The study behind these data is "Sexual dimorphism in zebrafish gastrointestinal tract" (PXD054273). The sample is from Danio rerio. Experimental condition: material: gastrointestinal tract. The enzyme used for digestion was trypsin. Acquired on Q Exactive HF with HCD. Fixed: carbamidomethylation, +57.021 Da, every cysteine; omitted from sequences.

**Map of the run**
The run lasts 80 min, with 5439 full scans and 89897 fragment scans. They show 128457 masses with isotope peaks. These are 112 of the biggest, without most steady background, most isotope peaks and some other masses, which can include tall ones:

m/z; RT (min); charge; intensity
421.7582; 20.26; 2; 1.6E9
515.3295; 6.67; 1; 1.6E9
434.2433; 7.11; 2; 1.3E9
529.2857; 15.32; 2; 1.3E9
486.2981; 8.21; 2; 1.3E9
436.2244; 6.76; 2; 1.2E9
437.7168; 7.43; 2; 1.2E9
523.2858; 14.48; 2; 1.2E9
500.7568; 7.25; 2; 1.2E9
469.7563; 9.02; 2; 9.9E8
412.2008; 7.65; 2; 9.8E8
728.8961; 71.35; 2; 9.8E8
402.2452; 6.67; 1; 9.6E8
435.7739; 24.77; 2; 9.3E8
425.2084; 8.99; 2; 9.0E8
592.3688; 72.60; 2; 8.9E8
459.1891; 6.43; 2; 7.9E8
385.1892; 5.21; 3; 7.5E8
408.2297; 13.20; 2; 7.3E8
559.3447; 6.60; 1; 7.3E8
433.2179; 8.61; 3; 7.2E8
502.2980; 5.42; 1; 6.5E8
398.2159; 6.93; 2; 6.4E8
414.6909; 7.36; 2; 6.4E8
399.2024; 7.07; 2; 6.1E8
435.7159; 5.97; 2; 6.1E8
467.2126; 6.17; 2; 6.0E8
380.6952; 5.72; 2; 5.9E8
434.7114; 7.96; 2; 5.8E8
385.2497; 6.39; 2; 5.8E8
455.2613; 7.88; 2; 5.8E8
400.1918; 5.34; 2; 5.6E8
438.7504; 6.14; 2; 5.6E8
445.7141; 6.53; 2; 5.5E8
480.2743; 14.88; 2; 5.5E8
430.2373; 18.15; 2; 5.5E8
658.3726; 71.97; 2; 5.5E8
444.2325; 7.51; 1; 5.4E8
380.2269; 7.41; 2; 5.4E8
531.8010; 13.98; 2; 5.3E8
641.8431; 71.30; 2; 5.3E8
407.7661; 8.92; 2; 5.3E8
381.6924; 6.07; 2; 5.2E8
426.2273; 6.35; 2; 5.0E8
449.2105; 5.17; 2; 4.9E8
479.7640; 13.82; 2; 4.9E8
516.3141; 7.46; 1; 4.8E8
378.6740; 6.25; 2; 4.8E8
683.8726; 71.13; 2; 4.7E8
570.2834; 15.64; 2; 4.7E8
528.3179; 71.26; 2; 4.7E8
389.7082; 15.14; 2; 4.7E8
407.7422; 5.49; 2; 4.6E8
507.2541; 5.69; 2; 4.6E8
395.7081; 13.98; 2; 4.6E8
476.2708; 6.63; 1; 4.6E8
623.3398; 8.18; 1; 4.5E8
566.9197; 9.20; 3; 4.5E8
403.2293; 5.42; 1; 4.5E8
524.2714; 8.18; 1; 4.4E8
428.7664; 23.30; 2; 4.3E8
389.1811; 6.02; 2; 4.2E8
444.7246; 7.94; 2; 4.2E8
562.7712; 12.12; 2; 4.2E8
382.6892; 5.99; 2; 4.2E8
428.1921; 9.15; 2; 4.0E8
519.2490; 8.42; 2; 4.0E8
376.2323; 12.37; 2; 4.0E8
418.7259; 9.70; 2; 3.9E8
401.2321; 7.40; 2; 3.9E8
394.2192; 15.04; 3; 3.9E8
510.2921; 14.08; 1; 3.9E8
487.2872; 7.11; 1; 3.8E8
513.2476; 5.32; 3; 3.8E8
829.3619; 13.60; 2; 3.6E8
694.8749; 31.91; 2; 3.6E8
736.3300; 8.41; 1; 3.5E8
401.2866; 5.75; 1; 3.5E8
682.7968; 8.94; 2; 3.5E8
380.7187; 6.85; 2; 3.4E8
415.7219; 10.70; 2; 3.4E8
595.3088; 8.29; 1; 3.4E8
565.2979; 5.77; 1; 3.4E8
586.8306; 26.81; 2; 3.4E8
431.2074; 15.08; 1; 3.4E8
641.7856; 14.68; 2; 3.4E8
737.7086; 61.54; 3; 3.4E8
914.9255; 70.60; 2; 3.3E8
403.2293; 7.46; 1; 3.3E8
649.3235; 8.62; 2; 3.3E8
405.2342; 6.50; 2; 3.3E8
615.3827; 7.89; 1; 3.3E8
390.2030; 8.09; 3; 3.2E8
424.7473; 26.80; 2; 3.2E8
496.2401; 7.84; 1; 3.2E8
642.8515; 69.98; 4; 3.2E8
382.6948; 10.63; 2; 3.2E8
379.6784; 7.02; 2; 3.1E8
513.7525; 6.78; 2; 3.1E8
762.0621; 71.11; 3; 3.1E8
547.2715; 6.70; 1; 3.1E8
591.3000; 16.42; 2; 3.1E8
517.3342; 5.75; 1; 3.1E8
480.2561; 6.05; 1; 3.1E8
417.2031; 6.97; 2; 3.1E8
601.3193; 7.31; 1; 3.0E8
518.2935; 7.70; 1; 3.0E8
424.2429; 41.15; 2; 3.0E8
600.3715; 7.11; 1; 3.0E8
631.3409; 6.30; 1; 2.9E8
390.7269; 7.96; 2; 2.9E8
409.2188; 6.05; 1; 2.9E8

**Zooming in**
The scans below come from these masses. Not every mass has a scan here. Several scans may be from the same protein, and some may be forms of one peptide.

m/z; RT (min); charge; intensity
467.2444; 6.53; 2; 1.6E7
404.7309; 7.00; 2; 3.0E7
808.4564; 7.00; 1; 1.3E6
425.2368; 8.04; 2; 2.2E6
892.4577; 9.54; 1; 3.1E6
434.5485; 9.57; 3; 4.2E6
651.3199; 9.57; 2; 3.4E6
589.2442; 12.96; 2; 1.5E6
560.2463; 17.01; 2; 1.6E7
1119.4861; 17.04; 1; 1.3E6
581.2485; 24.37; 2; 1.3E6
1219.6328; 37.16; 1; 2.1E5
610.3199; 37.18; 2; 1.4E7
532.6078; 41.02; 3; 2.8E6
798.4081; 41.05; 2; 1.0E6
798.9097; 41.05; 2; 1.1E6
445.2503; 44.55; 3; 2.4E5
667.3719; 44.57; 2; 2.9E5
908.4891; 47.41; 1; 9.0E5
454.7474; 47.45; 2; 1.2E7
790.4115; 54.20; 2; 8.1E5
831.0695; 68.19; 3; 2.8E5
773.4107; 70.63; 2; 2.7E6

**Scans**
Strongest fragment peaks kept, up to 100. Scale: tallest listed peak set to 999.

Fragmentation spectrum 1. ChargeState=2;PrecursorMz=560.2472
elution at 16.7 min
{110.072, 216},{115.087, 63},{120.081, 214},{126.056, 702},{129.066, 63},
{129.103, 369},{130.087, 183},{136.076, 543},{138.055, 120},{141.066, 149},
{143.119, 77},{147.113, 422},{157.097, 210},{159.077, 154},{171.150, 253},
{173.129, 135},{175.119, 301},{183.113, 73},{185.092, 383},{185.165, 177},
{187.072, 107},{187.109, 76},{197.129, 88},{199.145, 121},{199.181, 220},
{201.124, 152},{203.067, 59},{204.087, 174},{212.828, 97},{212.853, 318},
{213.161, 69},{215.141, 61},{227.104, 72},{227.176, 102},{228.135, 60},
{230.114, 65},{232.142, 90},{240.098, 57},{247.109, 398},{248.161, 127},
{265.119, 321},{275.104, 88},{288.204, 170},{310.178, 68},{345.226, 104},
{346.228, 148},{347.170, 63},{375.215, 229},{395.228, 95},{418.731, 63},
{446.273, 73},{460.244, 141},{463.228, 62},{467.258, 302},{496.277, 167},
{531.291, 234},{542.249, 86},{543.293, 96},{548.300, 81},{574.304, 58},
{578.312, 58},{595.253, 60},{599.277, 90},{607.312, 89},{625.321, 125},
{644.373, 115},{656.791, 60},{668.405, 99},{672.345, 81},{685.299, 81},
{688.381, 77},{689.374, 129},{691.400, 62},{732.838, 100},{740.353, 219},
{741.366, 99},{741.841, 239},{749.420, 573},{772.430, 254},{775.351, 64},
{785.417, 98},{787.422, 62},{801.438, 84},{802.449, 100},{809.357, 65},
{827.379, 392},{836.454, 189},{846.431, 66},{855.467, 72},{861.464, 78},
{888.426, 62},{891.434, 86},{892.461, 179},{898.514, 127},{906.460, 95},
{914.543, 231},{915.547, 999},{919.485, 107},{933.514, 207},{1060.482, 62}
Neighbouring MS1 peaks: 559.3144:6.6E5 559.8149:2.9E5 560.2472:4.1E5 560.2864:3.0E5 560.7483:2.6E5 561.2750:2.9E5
First choice: EYSDETFTK
Reliability: 99%
Protein: ferroxidase (hephl1a, X1WD76)
Assignments:
imm F 120.081
y1-H2O 129.103
y1-NH3 130.087
imm Y 136.076
y1 147.113
y2 248.161
a2 265.119
b2-H2O 275.104
y3 395.228
y4 496.277
y5-H2O 607.312
y5 625.321
y6 740.353
y7 827.379

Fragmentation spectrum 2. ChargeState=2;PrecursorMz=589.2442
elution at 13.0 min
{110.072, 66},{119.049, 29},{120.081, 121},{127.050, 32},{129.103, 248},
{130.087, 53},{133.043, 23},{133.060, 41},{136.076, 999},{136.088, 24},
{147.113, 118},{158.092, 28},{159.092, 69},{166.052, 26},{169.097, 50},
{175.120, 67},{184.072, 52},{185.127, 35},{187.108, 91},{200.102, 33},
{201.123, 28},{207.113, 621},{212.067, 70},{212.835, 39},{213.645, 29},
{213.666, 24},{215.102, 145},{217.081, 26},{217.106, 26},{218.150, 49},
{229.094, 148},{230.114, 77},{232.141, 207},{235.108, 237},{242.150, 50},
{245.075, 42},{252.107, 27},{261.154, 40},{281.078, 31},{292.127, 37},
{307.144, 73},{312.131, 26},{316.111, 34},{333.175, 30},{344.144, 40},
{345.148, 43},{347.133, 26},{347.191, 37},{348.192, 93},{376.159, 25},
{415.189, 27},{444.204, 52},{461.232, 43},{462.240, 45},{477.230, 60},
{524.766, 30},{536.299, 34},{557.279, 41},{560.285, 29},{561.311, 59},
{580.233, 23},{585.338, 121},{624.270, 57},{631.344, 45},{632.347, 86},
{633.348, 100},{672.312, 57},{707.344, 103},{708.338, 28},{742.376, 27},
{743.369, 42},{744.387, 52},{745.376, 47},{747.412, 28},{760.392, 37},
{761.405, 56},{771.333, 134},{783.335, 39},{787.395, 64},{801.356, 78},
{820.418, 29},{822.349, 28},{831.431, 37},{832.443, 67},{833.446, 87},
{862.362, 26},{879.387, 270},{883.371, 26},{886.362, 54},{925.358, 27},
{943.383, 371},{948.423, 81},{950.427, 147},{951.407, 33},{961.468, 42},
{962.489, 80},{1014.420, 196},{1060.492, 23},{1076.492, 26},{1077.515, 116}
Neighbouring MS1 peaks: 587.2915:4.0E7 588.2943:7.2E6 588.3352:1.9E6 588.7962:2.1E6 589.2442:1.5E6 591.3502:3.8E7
First choice: YAGDFM(ox)ESNK
Reliability: 99%
Protein: ferroxidase (hephl1a, X1WD76)
Assignments:
imm F 120.081
y1-H2O 129.103
y1-NH3 130.087
imm Y 136.076
y1 147.113
a2 207.113
int(ES) 217.081
b2 235.108
y2 261.154
b3 292.127
y3 348.192
y4 477.230
p-H2O++ 580.233
y5 624.270
y6 771.333
y8-CH4SO 879.387
y7 886.362
y8 943.383
y9-CH4SO 950.427
y9 1014.420
Likely interfering peptide: NNFEDLHCK (2+), giving b2 229.094, y2 307.144, b3 376.159, y3 444.204, y5 672.312, y6 801.356, y7 948.423

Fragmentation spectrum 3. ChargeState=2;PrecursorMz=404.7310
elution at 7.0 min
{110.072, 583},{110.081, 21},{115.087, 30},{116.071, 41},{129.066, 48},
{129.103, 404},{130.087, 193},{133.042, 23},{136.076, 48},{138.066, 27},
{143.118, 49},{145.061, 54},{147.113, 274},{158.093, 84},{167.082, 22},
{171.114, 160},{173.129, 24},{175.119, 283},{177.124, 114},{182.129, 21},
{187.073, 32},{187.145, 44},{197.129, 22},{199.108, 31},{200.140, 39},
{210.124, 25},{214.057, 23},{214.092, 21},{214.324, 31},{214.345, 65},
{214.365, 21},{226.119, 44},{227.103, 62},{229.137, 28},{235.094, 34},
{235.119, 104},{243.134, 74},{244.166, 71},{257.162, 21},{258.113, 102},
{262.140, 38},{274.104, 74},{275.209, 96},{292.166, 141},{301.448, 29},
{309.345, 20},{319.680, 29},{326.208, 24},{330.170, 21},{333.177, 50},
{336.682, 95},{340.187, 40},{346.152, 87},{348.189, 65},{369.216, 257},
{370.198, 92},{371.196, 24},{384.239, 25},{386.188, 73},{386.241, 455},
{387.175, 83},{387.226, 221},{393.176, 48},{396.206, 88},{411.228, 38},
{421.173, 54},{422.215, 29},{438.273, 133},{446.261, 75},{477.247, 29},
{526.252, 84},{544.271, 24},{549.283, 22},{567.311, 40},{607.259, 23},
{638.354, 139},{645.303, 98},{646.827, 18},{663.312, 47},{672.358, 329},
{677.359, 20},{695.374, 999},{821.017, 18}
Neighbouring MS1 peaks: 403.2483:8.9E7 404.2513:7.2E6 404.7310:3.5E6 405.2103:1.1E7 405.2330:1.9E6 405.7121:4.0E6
First choice: IGAEYKK
Reliability: 95%
Protein: ferroxidase (hephl1a, X1WD76)
Assignments:
y1-H2O 129.103
y1-NH3 130.087
imm Y 136.076
a2 143.118
y1 147.113
b2 171.114
y2 275.209
y5++ 319.680
y6++ 348.189
b4 371.196
int(GAEY) 421.173
y3 438.273
y4 567.311
y5 638.354
y6-H2O 677.359
y6 695.374

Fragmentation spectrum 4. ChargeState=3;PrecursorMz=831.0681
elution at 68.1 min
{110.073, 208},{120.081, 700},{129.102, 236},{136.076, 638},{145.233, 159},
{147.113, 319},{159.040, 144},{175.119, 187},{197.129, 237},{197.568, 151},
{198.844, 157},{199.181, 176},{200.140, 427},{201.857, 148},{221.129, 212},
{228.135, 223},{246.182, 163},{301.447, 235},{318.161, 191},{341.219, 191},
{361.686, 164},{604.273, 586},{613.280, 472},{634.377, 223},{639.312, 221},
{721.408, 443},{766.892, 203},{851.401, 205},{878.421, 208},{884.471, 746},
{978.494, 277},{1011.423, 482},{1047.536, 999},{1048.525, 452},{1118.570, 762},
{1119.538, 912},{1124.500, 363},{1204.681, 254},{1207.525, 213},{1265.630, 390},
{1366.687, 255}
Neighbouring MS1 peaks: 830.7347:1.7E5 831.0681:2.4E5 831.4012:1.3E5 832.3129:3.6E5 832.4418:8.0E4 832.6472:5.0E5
First choice: SGPGPKDPDCITFAYYSSTSLVK isolated at M+1
Reliability: 99%
Protein: ferroxidase (hephl1a, X1WD76)
Assignments:
imm F 120.081
y1-H2O 129.102
imm Y 136.076
y1 147.113
y2 246.182
b12-H2O++ 604.273
b12++ 613.280
y6 634.377
b7 639.312
y7 721.408
b9 851.401
y8 884.471
b10 1011.423
y9 1047.536
y10 1118.570
b11 1124.500
b12-H2O 1207.525
y11 1265.630
y12 1366.687

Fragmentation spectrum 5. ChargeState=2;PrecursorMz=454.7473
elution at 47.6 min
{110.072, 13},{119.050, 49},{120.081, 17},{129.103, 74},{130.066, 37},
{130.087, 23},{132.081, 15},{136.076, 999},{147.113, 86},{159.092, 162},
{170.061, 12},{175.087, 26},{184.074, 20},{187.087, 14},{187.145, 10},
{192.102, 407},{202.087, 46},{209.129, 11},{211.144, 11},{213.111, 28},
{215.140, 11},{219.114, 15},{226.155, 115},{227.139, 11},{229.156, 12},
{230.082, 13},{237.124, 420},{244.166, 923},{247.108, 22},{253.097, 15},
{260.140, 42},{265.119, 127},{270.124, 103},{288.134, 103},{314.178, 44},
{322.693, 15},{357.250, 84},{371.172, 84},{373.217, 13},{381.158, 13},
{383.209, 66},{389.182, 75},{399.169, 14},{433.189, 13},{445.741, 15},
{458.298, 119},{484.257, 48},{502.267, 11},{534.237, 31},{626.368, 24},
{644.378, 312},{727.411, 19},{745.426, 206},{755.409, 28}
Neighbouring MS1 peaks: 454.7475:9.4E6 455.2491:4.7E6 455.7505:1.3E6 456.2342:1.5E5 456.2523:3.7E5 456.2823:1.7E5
First choice: YTWTIPK
Reliability: 99%
Protein: ferroxidase (hephl1a, X1WD76)
Assignments:
y1-H2O 129.103
y1-NH3 130.087
imm Y 136.076
y1 147.113
imm W 159.092
int(TI-CO) 187.145
int(IP) 211.144
int(TI) 215.140
y2-H2O 226.155
y2-NH3 227.139
a2 237.124
y2 244.166
b2-H2O 247.108
int(TW-CO) 260.140
b2 265.119
int(TW-H2O) 270.124
int(TW) 288.134
y5-NH3++ 314.178
y5++ 322.693
y3 357.250
int(TWT-H2O) 371.172
y6++ 373.217
int(TWT) 389.182
b3-H2O 433.189
p-H2O++ 445.741
y4 458.298
int(TWTI) 502.267
b4-H2O 534.237
y5-H2O 626.368
y5 644.378
y6-H2O 727.411
y6 745.426

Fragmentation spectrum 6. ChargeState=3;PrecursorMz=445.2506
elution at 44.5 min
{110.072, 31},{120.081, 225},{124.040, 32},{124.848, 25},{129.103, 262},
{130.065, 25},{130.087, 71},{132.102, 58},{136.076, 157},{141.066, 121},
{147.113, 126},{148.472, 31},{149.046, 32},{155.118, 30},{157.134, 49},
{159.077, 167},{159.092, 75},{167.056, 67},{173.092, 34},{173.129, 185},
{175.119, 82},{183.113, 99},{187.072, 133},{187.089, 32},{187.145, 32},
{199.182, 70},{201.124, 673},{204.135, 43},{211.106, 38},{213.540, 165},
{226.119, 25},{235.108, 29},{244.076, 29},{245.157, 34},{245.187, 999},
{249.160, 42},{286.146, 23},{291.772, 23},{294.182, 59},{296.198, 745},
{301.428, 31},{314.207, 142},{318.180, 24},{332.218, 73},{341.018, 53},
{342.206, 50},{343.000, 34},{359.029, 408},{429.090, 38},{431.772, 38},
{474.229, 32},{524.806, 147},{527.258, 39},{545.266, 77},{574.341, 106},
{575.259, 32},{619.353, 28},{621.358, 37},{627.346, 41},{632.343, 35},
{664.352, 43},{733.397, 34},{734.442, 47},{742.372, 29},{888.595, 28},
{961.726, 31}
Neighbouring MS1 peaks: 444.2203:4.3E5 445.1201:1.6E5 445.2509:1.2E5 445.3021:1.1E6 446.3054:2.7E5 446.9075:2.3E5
First choice: GEVGEKIEVVFK
Reliability: 99%
Protein: ferroxidase (hephl1a, X1WD76)
Assignments:
imm F 120.081
y1-H2O 129.103
y1-NH3 130.087
y1 147.113
a2 159.077
b2 187.072
y2 294.182
y7++ 431.772
y9++ 524.806
y10++ 574.341
y5 621.358
y6 734.442

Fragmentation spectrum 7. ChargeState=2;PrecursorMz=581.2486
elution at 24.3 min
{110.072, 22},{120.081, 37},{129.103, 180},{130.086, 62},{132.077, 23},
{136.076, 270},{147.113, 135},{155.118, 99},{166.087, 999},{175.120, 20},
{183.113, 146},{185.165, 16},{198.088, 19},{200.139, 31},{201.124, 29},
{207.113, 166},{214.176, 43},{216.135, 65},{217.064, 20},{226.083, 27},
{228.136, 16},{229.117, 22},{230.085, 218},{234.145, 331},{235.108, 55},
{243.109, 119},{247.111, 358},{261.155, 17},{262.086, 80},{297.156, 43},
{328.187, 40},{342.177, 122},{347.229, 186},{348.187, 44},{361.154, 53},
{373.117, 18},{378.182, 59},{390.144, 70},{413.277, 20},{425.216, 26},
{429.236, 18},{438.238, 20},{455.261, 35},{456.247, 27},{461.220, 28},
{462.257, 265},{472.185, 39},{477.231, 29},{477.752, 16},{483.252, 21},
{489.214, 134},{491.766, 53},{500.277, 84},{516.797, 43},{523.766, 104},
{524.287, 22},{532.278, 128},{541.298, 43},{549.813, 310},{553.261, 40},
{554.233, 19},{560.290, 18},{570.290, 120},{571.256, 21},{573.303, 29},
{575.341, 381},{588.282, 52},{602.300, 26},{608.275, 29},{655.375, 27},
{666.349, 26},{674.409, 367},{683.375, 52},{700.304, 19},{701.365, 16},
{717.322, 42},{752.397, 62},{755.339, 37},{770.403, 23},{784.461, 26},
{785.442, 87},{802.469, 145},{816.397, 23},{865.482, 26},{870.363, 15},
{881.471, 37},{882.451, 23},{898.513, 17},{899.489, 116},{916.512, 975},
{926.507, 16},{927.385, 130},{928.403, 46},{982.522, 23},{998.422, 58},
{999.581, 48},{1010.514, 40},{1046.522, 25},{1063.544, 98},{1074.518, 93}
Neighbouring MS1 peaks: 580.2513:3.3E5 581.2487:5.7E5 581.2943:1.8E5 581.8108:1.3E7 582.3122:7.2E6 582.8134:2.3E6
Compared with scan 2, the neutral mass is about 15.99 Da lighter. The peaks in common include that scan's b2, y1, y2, y3 and y4. Shifted by that mass: scan 2's y5 to 608.275, y6 to 755.339, y7 to 870.363, y8 to 927.385, y9 to 998.422.
First choice: YAGDFMESNK
Reliability: 90%
Protein: ferroxidase (hephl1a, X1WD76)
Assignments:
imm F 120.081
y1-H2O 129.103
y1-NH3 130.086
imm Y 136.076
y1 147.113
a2 207.113
b2 235.108
y2 261.155
y3 348.187
y4 477.231
b5 554.233
y5 608.275
y6 755.339
y7 870.363
y8 927.385
y9 998.422
Likely interfering peptide: VM(ox)NQVLDISK (2+), giving y2 234.145, b2 247.111, y3 347.229, b3 361.154, y4 462.257, b4 489.214, y5 575.341, b5 588.282, y6 674.409, b6 701.365, y7 802.469, b7 816.397, y8 916.512, y9 1063.544

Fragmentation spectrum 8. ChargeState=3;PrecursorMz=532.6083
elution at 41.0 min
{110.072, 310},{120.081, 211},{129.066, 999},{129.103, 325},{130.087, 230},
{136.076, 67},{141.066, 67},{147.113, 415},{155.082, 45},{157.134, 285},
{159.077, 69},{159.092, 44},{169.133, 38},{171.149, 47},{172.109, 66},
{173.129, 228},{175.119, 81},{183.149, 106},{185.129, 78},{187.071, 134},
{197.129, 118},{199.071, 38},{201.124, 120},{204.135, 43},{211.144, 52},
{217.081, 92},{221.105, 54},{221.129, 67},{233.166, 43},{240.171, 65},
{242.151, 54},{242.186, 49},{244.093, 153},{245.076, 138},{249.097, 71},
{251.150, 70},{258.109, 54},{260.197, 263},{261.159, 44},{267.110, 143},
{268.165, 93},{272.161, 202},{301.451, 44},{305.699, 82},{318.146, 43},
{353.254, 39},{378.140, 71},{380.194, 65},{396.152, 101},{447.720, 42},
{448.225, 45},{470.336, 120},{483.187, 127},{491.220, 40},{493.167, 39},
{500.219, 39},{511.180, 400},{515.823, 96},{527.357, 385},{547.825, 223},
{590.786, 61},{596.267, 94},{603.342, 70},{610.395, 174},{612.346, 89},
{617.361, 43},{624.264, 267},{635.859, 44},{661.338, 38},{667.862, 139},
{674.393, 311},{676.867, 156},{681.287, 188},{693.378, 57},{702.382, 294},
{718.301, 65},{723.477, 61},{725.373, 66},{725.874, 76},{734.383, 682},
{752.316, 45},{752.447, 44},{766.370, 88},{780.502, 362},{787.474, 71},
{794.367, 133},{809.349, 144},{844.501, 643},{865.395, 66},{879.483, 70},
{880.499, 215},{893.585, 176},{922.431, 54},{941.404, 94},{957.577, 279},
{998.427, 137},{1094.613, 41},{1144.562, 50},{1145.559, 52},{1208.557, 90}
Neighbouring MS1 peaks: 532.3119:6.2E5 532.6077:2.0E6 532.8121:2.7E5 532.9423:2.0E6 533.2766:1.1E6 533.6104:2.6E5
First choice: GADEEHLGIM(ox)GPIIK
Reliability: 99%
Protein: ferroxidase (hephl1a, X1WD76)
Assignments:
imm H 110.072
b2 129.066
y1-H2O 129.103
y1-NH3 130.087
y1 147.113
int(GP) 155.082
int(AD-CO) 159.077
int(PI-CO) 183.149
int(AD) 187.071
int(PI) 211.144
int(DE-CO) 217.081
y2-H2O 242.186
b3 244.093
int(DE) 245.076
int(EH-H2O) 249.097
int(HL) 251.150
y2 260.197
int(EH) 267.110
int(GPI) 268.165
int(EEH-H2O) 378.140
int(EHL) 380.194
int(EEH) 396.152
y4 470.336
int(DEEH) 511.180
y10-CH4SO++ 515.823
y5 527.357
y10++ 547.825
y11-H2O++ 603.342
y6-CH4SO 610.395
y11++ 612.346
y12-H2O++ 667.862
y6 674.393
y12++ 676.867
y13-CH4SO++ 702.382
y7-CH4SO 723.477
y13-H2O++ 725.373
y13-NH3++ 725.874
y13++ 734.383
b7 752.316
y8-CH4SO 780.502
y7 787.474
b8 809.349
y8 844.501
y9-CH4SO 893.585
b9 922.431
y9 957.577

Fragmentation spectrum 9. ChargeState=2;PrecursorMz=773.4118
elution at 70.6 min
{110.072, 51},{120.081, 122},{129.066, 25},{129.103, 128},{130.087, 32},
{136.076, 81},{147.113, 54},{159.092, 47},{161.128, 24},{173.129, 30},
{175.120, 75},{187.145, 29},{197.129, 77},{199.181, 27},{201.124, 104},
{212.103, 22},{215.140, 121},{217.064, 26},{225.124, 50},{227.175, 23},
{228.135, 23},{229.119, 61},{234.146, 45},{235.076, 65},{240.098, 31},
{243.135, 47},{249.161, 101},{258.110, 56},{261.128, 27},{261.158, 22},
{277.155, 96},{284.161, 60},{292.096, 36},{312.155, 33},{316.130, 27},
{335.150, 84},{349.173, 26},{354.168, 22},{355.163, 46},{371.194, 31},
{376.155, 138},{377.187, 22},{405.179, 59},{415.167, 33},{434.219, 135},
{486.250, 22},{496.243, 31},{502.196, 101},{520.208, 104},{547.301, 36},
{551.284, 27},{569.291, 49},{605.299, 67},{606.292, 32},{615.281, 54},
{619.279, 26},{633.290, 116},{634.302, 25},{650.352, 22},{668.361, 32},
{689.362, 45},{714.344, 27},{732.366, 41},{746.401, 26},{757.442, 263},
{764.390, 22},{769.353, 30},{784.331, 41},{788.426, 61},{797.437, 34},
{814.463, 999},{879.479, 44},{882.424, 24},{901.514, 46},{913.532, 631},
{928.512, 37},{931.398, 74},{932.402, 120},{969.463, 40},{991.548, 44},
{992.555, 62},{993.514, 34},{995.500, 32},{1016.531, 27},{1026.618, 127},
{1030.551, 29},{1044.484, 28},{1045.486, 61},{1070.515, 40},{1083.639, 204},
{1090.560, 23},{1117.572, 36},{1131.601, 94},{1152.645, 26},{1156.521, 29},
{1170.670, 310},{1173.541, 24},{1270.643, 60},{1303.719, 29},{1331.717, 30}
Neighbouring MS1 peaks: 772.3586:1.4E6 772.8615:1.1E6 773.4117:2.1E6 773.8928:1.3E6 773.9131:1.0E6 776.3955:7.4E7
First choice: DLM(ox)SGLVGPLIVCR
Reliability: 99%
Protein: ferroxidase (hephl1a, X1WD76)
Assignments:
y1 175.120
int(LI-CO) 199.181
a2 201.124
int(M(ox)S-H2O) 217.064
int(LI) 227.175
b2 229.119
int(M(ox)S) 235.076
int(LM(ox)) 261.128
int(M(ox)SG) 292.096
b3-CH4SO 312.155
y2 335.150
b3 376.155
int(LM(ox)SG) 405.179
y3 434.219
b5-H2O 502.196
b5 520.208
y4 547.301
b6-CH4SO 569.291
a6 605.299
b6-H2O 615.281
b6 633.290
y12-H2O++ 650.352
b7-CH4SO 668.361
b7 732.366
y6 757.442
y7-NH3 797.437
y7 814.463
y8 913.532
y9 1026.618
y10 1083.639
y11 1170.670

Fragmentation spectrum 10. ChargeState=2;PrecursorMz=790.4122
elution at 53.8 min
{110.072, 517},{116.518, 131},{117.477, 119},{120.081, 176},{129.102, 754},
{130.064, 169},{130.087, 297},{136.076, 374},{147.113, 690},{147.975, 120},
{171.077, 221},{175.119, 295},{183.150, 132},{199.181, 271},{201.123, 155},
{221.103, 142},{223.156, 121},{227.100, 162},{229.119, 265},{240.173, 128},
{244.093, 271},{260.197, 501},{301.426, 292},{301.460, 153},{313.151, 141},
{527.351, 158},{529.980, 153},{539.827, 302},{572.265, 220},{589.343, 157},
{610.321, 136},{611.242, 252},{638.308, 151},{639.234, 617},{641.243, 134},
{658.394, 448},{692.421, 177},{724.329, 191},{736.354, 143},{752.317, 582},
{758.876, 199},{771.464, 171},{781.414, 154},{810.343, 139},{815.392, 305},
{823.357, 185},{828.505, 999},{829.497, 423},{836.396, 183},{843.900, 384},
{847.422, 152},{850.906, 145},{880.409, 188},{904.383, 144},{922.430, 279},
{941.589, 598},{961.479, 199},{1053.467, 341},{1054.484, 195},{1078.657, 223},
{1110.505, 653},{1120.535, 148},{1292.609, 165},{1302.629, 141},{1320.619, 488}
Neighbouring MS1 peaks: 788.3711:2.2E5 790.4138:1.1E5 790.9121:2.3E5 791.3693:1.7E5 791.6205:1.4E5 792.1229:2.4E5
Against scan 8, the neutral mass is about 15.99 Da lighter. Recurring here: scan 8's b3, b7, b9, y1, y2 and y5. Shifted by that mass, divided by the ion's charge: that scan's y6 to 658.394, y7 to 771.464, y8 to 828.505, y9 to 941.589, y10++ to 539.827.
First choice: GADEEHLGIMGPIIK
Reliability: 99%
Protein: ferroxidase (hephl1a, X1WD76)
Assignments:
imm H 110.072
y1-H2O 129.102
y1-NH3 130.087
y1 147.113
b3 244.093
y2 260.197
y5 527.351
y10++ 539.827
a6 611.242
b6 639.234
y6 658.394
a7 724.329
b7 752.317
y7 771.464
p-H2O++ 781.414
y8 828.505
b9 922.430
y9 941.589
b10 1053.467
y10 1078.657
b11 1110.505
b13-H2O 1302.629
b13 1320.619

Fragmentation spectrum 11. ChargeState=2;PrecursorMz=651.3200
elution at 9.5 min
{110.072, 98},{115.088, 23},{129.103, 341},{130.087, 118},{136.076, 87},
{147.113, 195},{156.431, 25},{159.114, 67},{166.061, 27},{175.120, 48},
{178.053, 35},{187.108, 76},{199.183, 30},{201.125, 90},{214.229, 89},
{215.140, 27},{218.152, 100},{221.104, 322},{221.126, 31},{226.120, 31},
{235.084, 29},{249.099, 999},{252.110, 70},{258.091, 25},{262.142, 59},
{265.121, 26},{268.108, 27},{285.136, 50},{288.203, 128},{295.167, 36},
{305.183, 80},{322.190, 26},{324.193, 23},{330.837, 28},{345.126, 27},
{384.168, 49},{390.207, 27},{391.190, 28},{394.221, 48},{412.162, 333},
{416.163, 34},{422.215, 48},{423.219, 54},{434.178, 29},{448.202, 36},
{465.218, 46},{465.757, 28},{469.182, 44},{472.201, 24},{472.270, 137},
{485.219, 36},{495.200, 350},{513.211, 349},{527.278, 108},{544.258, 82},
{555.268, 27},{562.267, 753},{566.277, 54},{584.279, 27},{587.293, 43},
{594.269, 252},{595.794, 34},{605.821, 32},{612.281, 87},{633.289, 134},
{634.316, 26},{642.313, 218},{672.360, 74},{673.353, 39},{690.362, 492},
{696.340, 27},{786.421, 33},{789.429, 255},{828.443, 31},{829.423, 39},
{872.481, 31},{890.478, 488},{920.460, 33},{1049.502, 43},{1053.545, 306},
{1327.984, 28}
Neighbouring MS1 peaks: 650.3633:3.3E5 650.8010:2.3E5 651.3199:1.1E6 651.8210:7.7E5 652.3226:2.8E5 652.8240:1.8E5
First choice: (pyro)-QHYTVKPCSAK
Reliability: 99%
Protein: ferroxidase (hephl1a, X1WD76)
Assignments:
imm H 110.072
y1-H2O 129.103
y1-NH3 130.087
imm Y 136.076
y1 147.113
y2-NH3 201.125
y2 218.152
a2 221.104
b2 249.099
int(PC) 258.091
int(YT) 265.121
y3 305.183
int(PCS) 345.126
a3 384.168
b3 412.162
int(PCSA) 416.163
y4 465.218
a4 485.219
b4-H2O 495.200
b4 513.211
y9++ 527.278
y5-H2O 544.258
y5 562.267
y10-NH3++ 587.293
b5-H2O 594.269
b5 612.281
p-H2O++ 642.313
y6-H2O 672.360
y6 690.362
y7 789.429
y8 890.478
y9 1053.545

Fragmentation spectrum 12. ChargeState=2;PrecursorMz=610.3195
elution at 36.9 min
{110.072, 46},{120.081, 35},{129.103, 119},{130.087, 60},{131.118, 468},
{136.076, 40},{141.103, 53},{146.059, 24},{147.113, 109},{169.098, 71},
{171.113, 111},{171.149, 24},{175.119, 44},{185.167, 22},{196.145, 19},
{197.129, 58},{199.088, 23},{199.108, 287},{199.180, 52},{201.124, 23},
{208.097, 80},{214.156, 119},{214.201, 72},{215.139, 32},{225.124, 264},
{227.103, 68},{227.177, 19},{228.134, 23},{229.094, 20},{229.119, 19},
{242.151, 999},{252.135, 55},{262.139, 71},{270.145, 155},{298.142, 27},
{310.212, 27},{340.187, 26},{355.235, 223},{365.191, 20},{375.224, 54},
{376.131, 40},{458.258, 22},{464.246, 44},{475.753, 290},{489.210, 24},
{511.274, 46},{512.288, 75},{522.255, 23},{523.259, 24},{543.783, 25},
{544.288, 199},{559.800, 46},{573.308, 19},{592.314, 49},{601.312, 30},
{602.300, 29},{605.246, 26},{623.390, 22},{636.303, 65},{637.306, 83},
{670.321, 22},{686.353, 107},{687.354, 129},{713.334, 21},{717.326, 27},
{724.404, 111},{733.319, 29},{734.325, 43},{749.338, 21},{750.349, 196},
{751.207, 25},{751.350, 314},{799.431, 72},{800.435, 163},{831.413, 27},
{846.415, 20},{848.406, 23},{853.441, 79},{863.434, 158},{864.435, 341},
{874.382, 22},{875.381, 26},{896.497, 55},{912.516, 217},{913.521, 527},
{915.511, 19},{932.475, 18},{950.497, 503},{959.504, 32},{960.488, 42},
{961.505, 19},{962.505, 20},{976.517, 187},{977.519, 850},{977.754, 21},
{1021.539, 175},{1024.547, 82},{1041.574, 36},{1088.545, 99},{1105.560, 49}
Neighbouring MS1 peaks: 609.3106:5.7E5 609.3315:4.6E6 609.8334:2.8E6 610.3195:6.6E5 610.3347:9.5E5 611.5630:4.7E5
First choice: TPAPELFTSTR
Reliability: 99%
Protein: ferroxidase (hephl1a, X1WD76)
Assignments:
imm F 120.081
a2 171.113
y1 175.119
b2 199.108
a3 242.151
b3-H2O 252.135
b3 270.145
int(APE) 298.142
int(PEL) 340.187
y4 464.246
y8++ 475.753
y9++ 511.274
y10++ 559.800
p-H2O++ 601.312
y6 724.404
y7 853.441
y8-H2O 932.475
y8 950.497
y9 1021.539

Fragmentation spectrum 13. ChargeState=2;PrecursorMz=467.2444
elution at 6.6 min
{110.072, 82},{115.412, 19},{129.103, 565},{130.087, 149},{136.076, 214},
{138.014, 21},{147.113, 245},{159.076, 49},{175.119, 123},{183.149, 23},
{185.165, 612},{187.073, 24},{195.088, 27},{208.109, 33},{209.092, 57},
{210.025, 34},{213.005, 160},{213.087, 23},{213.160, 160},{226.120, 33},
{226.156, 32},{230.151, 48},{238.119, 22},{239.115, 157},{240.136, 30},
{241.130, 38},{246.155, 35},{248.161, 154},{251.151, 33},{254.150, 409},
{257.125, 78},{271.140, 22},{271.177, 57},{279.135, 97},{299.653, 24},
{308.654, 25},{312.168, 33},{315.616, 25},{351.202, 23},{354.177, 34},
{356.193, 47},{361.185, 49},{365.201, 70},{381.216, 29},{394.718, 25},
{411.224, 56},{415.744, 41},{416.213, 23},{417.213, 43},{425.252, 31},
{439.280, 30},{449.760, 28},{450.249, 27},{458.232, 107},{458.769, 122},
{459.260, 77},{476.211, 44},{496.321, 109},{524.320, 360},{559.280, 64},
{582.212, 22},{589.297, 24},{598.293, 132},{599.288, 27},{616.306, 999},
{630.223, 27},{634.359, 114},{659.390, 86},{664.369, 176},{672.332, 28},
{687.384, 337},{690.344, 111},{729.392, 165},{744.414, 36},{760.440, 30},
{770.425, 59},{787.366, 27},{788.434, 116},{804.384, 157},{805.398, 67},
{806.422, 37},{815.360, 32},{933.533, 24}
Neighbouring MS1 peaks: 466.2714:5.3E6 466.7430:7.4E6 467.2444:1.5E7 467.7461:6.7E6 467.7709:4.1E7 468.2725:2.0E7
First choice: KNTLDADR isolated at M+1
Reliability: 90%
Protein: ferroxidase (hephl1a, X1WD76)
Assignments:
y1 175.119
b2-NH3 226.120
y3 361.185
p-NH3++ 458.232
y4 476.211
y5 589.297
y6-H2O 672.332
y6 690.344
y7-NH3 787.366
y7 804.384

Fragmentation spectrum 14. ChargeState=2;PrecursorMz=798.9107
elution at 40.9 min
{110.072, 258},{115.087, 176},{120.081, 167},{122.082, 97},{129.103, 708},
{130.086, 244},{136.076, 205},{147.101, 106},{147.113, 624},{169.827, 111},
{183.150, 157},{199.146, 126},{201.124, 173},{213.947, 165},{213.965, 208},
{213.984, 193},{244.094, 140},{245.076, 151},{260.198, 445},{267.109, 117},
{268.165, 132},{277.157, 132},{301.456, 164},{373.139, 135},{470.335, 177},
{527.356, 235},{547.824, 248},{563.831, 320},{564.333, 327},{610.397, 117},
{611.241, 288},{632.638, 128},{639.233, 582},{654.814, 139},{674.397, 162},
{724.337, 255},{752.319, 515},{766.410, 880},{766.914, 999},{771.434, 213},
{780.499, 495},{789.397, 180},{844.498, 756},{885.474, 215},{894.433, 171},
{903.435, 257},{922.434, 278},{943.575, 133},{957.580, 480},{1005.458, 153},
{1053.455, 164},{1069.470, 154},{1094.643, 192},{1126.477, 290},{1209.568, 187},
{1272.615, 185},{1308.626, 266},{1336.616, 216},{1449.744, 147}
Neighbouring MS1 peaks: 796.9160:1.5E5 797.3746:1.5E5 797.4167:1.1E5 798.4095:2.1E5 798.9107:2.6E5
First choice: GADEEHLGIM(ox)GPIIK isolated at M+1
Reliability: 99%
Protein: ferroxidase (hephl1a, X1WD76)
Assignments:
imm H 110.072
y1-H2O 129.103
y1-NH3 130.086
y1 147.113
b3 244.094
int(DE) 245.076
y2 260.198
int(EH) 267.109
int(GPI) 268.165
b4 373.139
y4 470.335
y5 527.356
y10++ 547.824
y6-CH4SO 610.397
a6 611.241
b6 639.233
y6 674.397
b7 752.319
p-CH4SO++ 766.410
p-CH4SO++ M+1 766.914
y8-CH4SO 780.499
p-H2O++ 789.397
y8 844.498
a9 894.433
b9 922.434
y9 957.580
b10 1069.470
y10 1094.643
b11 1126.477
a13 1308.626
b13 1336.616
y13-H2O 1449.744

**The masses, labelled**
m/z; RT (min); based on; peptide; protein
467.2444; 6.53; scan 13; KNTLDADR isolated at M+1; hephl1a
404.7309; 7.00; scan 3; IGAEYKK; hephl1a
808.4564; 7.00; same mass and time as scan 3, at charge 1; IGAEYKK; hephl1a
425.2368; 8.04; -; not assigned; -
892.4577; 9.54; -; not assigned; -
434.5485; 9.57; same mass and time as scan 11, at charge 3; (pyro)-QHYTVKPCSAK; hephl1a
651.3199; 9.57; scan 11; (pyro)-QHYTVKPCSAK; hephl1a
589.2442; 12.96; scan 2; YAGDFM(ox)ESNK; hephl1a
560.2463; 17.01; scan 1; EYSDETFTK; hephl1a
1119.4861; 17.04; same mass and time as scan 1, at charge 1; EYSDETFTK; hephl1a
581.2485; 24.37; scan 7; YAGDFMESNK; hephl1a
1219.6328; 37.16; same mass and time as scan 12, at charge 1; TPAPELFTSTR; hephl1a
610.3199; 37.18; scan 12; TPAPELFTSTR; hephl1a
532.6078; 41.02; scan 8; GADEEHLGIM(ox)GPIIK; hephl1a
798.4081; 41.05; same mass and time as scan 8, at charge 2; GADEEHLGIM(ox)GPIIK; hephl1a
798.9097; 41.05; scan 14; GADEEHLGIM(ox)GPIIK isolated at M+1; hephl1a
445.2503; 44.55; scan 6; GEVGEKIEVVFK; hephl1a
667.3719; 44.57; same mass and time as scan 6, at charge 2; GEVGEKIEVVFK; hephl1a
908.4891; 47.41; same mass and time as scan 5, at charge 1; YTWTIPK; hephl1a
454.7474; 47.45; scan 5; YTWTIPK; hephl1a
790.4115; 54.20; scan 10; GADEEHLGIMGPIIK; hephl1a
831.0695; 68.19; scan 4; SGPGPKDPDCITFAYYSSTSLVK isolated at M+1; hephl1a
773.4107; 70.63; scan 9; DLM(ox)SGLVGPLIVCR; hephl1a

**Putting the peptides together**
- Scans 1, 2, 3, 4, 5, 6, 7, 8, 9, 10, 11, 12, 13 and 14: 11 peptides of ferroxidase (hephl1a, X1WD76). These scans cover residues 707-728, 772-778, 783-791, 796-822, 854-860, 862-906 and 948-957 of its 1094 residues.